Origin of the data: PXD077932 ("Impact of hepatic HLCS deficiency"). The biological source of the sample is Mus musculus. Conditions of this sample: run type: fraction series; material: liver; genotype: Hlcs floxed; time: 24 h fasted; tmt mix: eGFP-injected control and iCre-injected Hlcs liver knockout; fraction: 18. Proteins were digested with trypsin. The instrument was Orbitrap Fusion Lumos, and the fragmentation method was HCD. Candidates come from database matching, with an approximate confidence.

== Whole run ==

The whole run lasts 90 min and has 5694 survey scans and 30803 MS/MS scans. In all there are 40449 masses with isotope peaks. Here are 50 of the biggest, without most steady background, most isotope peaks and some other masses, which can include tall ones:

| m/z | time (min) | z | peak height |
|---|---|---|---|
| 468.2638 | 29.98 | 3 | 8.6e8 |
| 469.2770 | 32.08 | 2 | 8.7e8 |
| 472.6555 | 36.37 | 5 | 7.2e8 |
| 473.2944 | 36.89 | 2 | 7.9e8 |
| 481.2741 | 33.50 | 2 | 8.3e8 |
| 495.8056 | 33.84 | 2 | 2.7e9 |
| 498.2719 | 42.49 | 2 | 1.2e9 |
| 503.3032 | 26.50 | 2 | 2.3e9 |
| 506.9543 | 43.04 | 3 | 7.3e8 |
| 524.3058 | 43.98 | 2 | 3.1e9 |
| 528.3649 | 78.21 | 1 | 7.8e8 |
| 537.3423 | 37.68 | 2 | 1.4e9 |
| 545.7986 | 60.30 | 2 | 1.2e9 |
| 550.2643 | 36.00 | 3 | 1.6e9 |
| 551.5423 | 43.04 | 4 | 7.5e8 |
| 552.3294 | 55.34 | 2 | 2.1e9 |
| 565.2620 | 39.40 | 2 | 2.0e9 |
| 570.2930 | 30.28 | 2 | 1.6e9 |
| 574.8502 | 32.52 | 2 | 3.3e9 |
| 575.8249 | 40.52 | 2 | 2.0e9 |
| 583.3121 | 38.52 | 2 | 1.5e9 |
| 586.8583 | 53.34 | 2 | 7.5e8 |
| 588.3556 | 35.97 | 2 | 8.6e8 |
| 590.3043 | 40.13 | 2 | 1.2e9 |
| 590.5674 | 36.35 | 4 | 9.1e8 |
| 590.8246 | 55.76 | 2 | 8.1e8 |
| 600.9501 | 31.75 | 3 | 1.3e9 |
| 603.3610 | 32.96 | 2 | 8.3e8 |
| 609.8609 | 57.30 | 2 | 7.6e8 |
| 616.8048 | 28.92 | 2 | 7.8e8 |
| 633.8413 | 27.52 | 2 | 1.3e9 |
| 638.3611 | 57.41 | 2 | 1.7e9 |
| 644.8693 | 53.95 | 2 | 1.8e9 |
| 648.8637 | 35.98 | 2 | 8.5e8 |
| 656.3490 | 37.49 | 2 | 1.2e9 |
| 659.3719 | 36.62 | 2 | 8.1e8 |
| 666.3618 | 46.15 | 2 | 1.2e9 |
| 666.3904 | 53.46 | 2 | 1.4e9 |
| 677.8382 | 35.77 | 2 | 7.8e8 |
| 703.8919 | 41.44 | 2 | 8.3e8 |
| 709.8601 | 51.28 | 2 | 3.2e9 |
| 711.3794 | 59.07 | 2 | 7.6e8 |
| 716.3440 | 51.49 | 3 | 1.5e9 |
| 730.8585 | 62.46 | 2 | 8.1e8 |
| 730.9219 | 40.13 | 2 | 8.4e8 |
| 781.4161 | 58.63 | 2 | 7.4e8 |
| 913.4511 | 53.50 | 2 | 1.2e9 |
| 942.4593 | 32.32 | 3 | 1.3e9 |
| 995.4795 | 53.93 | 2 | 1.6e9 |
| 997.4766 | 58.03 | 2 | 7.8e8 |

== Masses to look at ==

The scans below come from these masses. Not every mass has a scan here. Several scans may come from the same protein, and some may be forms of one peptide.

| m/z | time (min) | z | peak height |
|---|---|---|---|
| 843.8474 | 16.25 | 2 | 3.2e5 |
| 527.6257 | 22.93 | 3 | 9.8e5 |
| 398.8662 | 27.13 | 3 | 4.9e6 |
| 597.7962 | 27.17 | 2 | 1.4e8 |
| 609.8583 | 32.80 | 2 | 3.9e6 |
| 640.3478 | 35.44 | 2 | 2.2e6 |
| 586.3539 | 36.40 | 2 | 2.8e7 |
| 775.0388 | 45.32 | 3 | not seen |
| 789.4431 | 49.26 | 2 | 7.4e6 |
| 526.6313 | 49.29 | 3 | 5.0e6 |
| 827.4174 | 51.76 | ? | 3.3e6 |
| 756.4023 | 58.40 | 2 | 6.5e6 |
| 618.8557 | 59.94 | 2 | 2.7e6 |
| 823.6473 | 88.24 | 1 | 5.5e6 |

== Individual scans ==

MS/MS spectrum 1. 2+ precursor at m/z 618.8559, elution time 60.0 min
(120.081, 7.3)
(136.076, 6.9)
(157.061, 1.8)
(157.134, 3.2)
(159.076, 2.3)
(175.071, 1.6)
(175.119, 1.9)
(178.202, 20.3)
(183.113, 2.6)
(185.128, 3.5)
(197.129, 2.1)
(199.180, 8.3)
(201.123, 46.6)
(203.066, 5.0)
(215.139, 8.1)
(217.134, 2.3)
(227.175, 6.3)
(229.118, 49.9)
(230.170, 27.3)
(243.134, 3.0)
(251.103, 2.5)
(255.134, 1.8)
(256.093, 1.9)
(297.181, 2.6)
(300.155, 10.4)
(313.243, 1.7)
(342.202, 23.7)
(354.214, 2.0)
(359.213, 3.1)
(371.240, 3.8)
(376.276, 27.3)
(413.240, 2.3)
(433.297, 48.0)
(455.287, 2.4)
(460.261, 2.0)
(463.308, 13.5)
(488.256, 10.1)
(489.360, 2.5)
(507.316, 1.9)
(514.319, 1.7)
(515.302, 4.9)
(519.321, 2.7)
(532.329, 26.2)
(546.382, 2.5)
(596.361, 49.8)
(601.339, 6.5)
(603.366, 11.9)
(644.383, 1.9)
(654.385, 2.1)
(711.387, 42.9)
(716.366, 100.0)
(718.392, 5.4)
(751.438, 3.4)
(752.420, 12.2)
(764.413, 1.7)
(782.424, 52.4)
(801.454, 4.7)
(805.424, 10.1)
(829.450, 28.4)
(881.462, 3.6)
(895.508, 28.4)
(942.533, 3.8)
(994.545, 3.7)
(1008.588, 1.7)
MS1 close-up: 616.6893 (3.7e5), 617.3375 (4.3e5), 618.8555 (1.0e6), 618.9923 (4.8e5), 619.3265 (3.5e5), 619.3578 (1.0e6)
Plausible peptides:
#1 DLILADYGK(+229.16), probability 99%
From: Pre-mRNA-processing-splicing factor 8 (Prpf8, Q99PV0)
Annotation:
376.276 y1
433.297 y2
596.361 y3
711.387 y4
782.424 y5
895.508 y6
1008.588 y7
229.118 b2
342.202 b3
455.287 b4
764.413 y5-H2O
201.123 a2
157.134 int LA-CO
185.128 int LA
199.180 int LI-CO
227.175 int LI
300.155 int LAD
413.240 int ILAD
136.076 Imm-Y
230.170 intact tag

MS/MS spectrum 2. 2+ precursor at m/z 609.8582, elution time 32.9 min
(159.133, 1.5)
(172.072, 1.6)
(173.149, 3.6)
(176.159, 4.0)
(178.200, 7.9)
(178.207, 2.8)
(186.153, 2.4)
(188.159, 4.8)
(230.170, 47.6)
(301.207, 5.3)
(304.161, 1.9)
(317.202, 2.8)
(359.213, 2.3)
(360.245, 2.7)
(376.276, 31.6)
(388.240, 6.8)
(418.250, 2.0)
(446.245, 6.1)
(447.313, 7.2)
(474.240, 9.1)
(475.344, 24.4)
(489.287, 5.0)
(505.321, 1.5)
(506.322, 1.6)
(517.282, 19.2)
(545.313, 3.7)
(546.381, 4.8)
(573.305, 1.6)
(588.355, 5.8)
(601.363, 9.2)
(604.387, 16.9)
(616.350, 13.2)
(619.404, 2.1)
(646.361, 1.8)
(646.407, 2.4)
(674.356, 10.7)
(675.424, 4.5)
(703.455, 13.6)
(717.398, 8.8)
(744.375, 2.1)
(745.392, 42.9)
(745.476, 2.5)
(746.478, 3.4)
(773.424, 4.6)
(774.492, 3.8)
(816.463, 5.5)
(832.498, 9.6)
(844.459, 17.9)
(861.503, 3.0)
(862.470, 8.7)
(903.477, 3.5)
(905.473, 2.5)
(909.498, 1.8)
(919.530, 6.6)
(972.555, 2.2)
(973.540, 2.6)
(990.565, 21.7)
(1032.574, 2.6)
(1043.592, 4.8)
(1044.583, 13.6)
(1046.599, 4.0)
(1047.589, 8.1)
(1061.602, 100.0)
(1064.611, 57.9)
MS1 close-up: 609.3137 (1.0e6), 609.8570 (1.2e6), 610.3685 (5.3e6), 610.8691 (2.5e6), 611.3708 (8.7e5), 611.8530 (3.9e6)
Plausible peptides:
#1 (+229.16)-EDVGNVK(+229.16), probability 90%
From: Tubulin--tyrosine ligase-like protein 12 (Ttll12, Q3UDE2)
Annotation:
376.276 y1
475.344 y2
646.407 y4
745.476 y5
359.213 b1
474.240 b2
573.305 b3
744.375 b5
446.245 a2
545.313 a3
230.170 intact tag

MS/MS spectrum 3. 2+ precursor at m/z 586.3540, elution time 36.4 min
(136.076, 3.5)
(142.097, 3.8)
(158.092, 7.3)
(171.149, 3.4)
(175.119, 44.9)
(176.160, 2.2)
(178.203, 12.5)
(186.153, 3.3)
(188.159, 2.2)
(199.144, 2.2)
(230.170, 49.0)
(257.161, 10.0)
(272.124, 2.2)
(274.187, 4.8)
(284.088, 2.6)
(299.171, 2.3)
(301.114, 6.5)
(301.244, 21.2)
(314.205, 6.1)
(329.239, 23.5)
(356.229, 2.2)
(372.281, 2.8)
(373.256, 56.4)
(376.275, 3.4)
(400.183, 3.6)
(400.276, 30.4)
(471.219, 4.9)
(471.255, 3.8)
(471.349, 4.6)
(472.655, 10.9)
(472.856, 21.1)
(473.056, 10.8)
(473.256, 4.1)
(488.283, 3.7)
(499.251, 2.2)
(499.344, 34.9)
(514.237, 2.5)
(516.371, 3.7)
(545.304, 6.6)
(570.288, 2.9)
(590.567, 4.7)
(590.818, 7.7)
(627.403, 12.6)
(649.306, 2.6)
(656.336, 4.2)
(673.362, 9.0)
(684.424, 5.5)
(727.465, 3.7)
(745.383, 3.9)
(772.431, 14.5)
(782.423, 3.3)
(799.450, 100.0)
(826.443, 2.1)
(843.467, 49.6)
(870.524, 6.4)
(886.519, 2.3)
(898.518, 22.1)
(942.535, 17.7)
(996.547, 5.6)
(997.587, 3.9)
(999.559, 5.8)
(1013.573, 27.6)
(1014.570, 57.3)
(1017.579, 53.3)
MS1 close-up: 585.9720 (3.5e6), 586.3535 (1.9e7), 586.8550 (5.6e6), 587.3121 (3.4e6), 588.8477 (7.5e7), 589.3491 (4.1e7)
Plausible peptides:
#1 (+229.16)-VAVQGDVVR, probability 99%
From: Bifunctional glutamate/proline--tRNA ligase (Eprs1, Q8CGC7)
Annotation:
175.119 y1
274.187 y2
373.256 y3
488.283 y4
545.304 y5
673.362 y6
772.431 y7
843.467 y8
329.239 b1
400.276 b2
499.344 b3
627.403 b4
684.424 b5
799.450 b6
898.518 b7
997.587 b8
158.092 y1-NH3
257.161 y2-NH3
356.229 y3-NH3
471.255 y4-NH3
656.336 y6-NH3
826.443 y8-NH3
782.423 b6-NH3
301.244 a1
372.281 a2
471.349 a3
870.524 a7
171.149 int VV-CO
199.144 int VV
272.124 int GDV
299.171 int AVQ
301.114 int QGD
400.183 int VQGD
230.170 intact tag

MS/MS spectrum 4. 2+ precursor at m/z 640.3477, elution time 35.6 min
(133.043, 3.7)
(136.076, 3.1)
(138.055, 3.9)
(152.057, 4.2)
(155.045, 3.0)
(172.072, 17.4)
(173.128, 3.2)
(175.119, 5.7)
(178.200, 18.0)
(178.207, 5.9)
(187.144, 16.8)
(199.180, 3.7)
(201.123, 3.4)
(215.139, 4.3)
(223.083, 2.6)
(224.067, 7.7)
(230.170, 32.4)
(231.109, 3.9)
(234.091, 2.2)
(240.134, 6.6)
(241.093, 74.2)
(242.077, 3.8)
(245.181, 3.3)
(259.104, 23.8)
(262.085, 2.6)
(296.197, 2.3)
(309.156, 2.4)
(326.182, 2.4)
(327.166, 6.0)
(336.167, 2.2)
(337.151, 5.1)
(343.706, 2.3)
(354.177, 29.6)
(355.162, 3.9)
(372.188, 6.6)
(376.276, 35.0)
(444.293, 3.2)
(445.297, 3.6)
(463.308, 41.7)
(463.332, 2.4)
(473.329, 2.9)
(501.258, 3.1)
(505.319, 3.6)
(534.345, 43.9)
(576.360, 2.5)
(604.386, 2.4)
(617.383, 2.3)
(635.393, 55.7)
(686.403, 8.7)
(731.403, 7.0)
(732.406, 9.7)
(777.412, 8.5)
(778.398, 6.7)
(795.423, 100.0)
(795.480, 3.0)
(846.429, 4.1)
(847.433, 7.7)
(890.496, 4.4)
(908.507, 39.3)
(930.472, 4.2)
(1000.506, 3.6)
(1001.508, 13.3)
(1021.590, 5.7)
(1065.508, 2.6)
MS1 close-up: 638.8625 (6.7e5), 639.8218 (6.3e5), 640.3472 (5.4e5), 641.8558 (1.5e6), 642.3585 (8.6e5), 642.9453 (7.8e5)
Plausible peptides:
#1 NGSLIC(+57.02)TASK(+229.16), probability 99%
From: Coronin-1C (Coro1c, Q9WUM4)
Annotation:
376.276 y1
463.308 y2
534.345 y3
635.393 y4
795.423 y5
908.507 y6
1021.590 y7
172.072 b2
259.104 b3
372.188 b4
445.297 y2-H2O
617.383 y4-H2O
777.412 y5-H2O
778.398 y5-NH3
890.496 y6-H2O
155.045 b2-NH3
241.093 b3-H2O
242.077 b3-NH3
354.177 b4-H2O
355.162 b4-NH3
231.109 a3
173.128 int SL-CO
201.123 int SL
234.091 int C(+57.02)T-CO
262.085 int C(+57.02)T
133.043 Imm-C(cam)
230.170 intact tag

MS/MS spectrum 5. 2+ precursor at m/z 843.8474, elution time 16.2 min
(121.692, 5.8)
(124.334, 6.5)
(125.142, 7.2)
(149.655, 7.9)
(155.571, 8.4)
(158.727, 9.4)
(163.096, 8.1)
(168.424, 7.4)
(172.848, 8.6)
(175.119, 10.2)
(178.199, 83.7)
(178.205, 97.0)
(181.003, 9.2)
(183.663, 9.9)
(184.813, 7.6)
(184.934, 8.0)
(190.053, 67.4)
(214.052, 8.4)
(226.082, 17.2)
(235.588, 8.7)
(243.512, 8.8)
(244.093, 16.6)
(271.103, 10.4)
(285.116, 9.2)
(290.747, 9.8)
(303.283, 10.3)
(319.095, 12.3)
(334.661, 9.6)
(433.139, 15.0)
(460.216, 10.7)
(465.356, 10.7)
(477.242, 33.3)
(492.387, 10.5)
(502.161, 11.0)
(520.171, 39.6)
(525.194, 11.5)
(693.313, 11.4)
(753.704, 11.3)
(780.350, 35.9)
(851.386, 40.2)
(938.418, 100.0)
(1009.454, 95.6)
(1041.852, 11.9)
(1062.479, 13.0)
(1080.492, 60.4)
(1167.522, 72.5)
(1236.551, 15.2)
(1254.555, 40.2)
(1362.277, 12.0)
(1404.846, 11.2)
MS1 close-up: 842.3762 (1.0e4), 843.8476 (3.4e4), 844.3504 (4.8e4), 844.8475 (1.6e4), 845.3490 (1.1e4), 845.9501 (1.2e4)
Plausible peptides:
#1 (+42.01)-M(+15.99)ENSSAASASSEAGSSR, probability 99%
From: CBP80/20-dependent translation initiation factor (Ctif, Q6PEE2)
Annotation:
175.119 y1
477.242 y5
693.313 y7
780.350 y8
851.386 y9
938.418 y10
1009.454 y11
1080.492 y12
1167.522 y13
1254.555 y14
190.053 b1
319.095 b2
433.139 b3
520.171 b4
460.216 y5-NH3
1062.479 y12-H2O
1236.551 y14-H2O
502.161 b4-H2O
226.082 int EN-H2O
244.093 int EN

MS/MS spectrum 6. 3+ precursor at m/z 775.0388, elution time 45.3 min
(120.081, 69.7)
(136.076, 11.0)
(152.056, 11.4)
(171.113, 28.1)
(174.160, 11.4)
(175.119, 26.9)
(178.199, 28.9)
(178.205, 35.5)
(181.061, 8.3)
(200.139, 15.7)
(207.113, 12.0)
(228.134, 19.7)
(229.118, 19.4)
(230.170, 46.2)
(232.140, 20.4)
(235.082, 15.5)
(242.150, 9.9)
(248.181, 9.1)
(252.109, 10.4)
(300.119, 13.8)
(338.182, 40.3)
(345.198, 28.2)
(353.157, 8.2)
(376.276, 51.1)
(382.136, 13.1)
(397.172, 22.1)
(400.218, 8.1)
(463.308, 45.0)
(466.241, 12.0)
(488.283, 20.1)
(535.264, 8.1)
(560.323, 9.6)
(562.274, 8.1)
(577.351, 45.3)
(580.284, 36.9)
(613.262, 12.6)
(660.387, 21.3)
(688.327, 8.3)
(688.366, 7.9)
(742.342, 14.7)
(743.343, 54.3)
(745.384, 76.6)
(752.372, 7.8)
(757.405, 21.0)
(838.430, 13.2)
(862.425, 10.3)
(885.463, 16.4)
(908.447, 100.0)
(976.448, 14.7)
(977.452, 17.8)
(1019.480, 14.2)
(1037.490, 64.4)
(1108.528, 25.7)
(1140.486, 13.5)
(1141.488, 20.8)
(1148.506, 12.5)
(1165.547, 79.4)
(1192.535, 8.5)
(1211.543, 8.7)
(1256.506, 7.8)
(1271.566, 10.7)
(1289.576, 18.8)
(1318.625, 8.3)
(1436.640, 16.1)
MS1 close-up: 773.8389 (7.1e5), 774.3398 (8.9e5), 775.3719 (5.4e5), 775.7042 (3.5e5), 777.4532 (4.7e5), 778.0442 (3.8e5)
Plausible peptides:
#1 NLTHNPPSDFSFQNM(+15.99)NSK(+229.16), probability 90%
From: Serine/threonine-protein kinase 38-like (Stk38l, Q7TSE6)
Annotation:
376.276 y1
463.308 y2
577.351 y3
838.430 y5
228.134 b2
466.241 b4
580.284 b5
976.448 b9
743.343 b13 2+
560.323 y3-NH3
660.387 y4-CH4SO
562.274 b5-H2O
1192.535 b11-H2O
200.139 a2
300.119 int PSD
353.157 int THN
397.172 int PPSD
120.081 Imm-F
230.170 intact tag
977.452 b9 isotope

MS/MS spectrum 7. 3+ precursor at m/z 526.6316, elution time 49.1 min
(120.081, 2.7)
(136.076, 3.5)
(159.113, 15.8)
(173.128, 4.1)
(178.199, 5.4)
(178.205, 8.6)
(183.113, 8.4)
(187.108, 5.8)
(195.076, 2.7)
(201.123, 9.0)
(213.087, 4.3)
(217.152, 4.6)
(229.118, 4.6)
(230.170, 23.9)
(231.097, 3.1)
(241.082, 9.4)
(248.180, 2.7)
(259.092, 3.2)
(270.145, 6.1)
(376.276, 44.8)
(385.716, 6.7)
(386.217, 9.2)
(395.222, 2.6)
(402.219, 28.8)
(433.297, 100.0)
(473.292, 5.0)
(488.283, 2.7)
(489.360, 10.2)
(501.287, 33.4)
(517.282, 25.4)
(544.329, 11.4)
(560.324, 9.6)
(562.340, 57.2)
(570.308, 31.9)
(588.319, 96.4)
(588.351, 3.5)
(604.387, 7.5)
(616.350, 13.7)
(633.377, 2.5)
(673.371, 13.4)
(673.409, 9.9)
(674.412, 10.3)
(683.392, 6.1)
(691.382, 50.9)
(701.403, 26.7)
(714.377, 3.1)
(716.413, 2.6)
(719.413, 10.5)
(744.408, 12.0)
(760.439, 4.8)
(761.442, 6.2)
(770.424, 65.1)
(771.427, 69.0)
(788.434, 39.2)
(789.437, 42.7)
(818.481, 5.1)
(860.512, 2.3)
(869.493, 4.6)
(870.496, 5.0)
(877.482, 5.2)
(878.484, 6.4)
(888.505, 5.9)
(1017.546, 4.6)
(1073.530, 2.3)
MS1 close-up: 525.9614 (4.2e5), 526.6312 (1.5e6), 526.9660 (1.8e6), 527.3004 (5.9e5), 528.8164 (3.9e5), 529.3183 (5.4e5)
Plausible peptides:
#1 (+229.16)-GDVSISVEEGK(+229.16), probability 99%
From: Bifunctional glutamate/proline--tRNA ligase (Eprs1, Q8CGC7)
Annotation:
376.276 y1
433.297 y2
217.152 y2 2+
562.340 y3
691.382 y4
877.482 y6
402.219 b2
501.287 b3
588.319 b4
701.403 b5
788.434 b6
544.329 y3-H2O
673.371 y4-H2O
570.308 b4-H2O
683.392 b5-H2O
770.424 b6-H2O
869.493 b7-H2O
473.292 a3
560.324 a4
673.409 a5
760.439 a6
789.437 p 2+
159.113 int VS-CO
173.128 int SI-CO
183.113 int SI-H2O
187.108 int VS
201.123 int SI
229.118 int VE
231.097 int EE-CO
241.082 int EE-H2O
259.092 int EE
230.170 intact tag
870.496 b7-H2O isotope

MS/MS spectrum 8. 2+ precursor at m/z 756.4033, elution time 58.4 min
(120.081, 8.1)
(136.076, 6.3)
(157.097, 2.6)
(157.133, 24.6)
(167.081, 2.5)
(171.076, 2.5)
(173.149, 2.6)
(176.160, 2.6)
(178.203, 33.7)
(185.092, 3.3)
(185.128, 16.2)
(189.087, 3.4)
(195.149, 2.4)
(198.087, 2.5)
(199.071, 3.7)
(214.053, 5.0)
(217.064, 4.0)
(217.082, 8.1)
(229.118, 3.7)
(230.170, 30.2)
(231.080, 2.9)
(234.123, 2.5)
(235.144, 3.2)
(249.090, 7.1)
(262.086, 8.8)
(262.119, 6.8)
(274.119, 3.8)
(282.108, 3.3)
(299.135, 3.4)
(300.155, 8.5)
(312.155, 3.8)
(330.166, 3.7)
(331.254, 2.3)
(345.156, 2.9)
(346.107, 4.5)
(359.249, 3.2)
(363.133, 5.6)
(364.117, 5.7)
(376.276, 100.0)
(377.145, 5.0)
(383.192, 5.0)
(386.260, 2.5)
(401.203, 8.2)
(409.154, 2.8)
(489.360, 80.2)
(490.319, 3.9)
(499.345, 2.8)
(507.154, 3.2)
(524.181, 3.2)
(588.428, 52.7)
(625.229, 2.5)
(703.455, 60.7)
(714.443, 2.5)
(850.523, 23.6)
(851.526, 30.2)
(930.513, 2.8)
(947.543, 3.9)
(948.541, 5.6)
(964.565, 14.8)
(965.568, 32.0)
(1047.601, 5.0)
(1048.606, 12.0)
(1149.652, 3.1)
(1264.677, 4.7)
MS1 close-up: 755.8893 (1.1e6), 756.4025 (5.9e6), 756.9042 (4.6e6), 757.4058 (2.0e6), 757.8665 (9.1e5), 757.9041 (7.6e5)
Plausible peptides:
#1 ALDTM(+15.99)NFDVIK(+229.16), probability 99%
From: Polyadenylate-binding protein 1 (Pabpc1, P29341)
Annotation:
376.276 y1
489.360 y2
588.428 y3
703.455 y4
850.523 y5
964.565 y6
185.128 b2
300.155 b3
401.203 b4
359.249 y1-NH3
947.543 y6-NH3
1047.601 y7-CH4SO
383.192 b4-H2O
157.133 a2
189.087 int DT-CO
199.071 int DT-H2O
217.082 int DT
229.118 int LD
231.080 int TM(+15.99)-H2O
234.123 int NF-CO
249.090 int TM(+15.99)
262.086 int M(+15.99)N
262.119 int NF
312.155 int LDT-H2O
330.166 int LDT
346.107 int DTM(+15.99)-H2O
363.133 int TM(+15.99)N
364.117 int DTM(+15.99)
377.145 int NFD
409.154 int M(+15.99)NF
524.181 int M(+15.99)NFD
120.081 Imm-F
230.170 intact tag

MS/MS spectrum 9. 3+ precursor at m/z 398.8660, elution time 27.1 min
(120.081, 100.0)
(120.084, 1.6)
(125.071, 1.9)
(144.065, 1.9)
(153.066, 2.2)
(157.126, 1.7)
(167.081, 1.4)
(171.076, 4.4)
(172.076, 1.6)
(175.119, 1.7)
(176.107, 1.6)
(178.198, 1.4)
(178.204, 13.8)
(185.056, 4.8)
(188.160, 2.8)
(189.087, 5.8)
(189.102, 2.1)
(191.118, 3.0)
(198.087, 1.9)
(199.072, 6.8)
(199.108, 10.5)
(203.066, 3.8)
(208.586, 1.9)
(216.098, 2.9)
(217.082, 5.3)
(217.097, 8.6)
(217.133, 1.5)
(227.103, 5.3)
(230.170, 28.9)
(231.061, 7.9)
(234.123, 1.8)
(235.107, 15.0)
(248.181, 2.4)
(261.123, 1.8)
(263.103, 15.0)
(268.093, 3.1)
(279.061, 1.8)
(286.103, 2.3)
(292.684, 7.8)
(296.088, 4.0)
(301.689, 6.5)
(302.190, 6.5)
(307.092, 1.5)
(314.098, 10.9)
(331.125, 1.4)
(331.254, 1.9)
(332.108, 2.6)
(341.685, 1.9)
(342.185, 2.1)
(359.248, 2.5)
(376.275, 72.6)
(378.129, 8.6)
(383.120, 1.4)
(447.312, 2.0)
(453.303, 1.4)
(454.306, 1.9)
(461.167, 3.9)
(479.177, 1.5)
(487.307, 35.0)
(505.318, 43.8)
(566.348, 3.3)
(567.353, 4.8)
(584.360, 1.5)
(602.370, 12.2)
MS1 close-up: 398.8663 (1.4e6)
Plausible peptides:
#1 FDDTNPEK(+229.16), probability 99%
From: Bifunctional glutamate/proline--tRNA ligase (Eprs1, Q8CGC7) (or a close relative)
Annotation:
376.275 y1
505.318 y2
602.370 y3
301.689 y3 2+
263.103 b2
378.129 b3
479.177 b4
359.248 y1-NH3
487.307 y2-H2O
584.360 y3-H2O
292.684 y3-H2O 2+
461.167 b4-H2O
235.107 a2
189.087 int DT-CO
198.087 int TN-H2O
199.072 int DT-H2O
199.108 int PE-CO
203.066 int DD-CO
216.098 int TN
217.082 int DT
227.103 int PE
231.061 int DD
314.098 int DDT-H2O
331.125 int DTN
332.108 int DDT
120.081 Imm-F
230.170 intact tag

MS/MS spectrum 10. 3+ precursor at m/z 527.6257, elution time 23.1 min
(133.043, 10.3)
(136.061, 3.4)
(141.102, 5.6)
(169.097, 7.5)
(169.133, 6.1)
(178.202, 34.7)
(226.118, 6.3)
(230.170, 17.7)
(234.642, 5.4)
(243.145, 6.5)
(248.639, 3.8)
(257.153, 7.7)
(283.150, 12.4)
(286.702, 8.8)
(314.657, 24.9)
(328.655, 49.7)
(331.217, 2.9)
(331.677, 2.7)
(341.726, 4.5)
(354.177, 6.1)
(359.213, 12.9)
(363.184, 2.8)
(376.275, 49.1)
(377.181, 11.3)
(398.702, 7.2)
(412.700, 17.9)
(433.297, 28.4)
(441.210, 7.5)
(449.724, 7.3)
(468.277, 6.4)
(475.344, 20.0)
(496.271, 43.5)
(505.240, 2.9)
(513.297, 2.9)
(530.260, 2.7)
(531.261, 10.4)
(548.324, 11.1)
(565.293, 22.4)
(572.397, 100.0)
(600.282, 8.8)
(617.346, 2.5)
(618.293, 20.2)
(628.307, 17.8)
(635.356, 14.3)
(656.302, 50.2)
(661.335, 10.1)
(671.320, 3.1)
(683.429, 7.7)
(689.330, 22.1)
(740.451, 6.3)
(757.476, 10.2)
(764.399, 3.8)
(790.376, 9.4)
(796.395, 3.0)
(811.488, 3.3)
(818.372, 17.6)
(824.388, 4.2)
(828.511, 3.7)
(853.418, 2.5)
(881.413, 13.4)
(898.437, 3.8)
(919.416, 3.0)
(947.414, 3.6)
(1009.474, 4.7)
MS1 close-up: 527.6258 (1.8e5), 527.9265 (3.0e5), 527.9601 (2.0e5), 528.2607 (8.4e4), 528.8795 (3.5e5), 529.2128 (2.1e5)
Plausible peptides:
#1 (+229.16)-EHC(+57.02)PAGQPVK(+229.16), probability 99%
From: Pre-mRNA-processing-splicing factor 8 (Prpf8, Q99PV0)
Annotation:
376.275 y1
475.344 y2
572.397 y3
286.702 y3 2+
757.476 y5
828.511 y6
359.213 b1
496.271 b2
248.639 b2 2+
656.302 b3
328.655 b3 2+
377.181 b4 2+
824.388 b5
412.700 b5 2+
881.413 b6
441.210 b6 2+
1009.474 b7
505.240 b7 2+
683.429 y4-NH3
740.451 y5-NH3
811.488 y6-NH3
331.217 a1
468.277 a2
628.307 a3
796.395 a5
853.418 a6
141.102 int PA-CO
169.097 int PA
226.118 int QP
354.177 int PAGQ
133.043 Imm-C(cam)
230.170 intact tag

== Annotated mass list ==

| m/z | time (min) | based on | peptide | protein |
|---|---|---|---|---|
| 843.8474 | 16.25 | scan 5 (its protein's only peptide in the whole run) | (+42.01)-M(+15.99)ENSSAASASSEAGSSR | Ctif (rests on one peptide) |
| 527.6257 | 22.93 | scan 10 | (+229.16)-EHC(+57.02)PAGQPVK(+229.16) | Prpf8 |
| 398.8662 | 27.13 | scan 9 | FDDTNPEK(+229.16) | Eprs1 (or a close relative) |
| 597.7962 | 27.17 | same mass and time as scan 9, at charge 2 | FDDTNPEK(+229.16) | Eprs1 (or a close relative) |
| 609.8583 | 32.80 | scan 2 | (+229.16)-EDVGNVK(+229.16) | Ttll12 |
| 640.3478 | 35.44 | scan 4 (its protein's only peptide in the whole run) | NGSLIC(+57.02)TASK(+229.16) | Coro1c (rests on one peptide) |
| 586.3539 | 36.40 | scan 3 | (+229.16)-VAVQGDVVR | Eprs1 |
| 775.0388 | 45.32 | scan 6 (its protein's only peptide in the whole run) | NLTHNPPSDFSFQNM(+15.99)NSK(+229.16) | Stk38l (rests on one peptide) |
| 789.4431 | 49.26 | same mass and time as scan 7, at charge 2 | (+229.16)-GDVSISVEEGK(+229.16) | Eprs1 |
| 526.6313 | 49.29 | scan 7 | (+229.16)-GDVSISVEEGK(+229.16) | Eprs1 |
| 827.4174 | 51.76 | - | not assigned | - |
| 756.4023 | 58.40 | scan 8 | ALDTM(+15.99)NFDVIK(+229.16) | Pabpc1 |
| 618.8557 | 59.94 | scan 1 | DLILADYGK(+229.16) | Prpf8 |
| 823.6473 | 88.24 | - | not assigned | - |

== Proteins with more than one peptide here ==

- Scans 1 and 10: 2 peptides of Pre-mRNA-processing-splicing factor 8 (Prpf8, Q99PV0). These scans cover residues 433-442 and 1985-1993 of its 2335 residues.
- Scans 3, 7 and 9: 3 peptides of Bifunctional glutamate/proline--tRNA ligase (Eprs1, Q8CGC7). These scans cover residues 26-36, 236-243 and 757-765 of its 1512 residues. 1 of the peptides could also come from a close relative.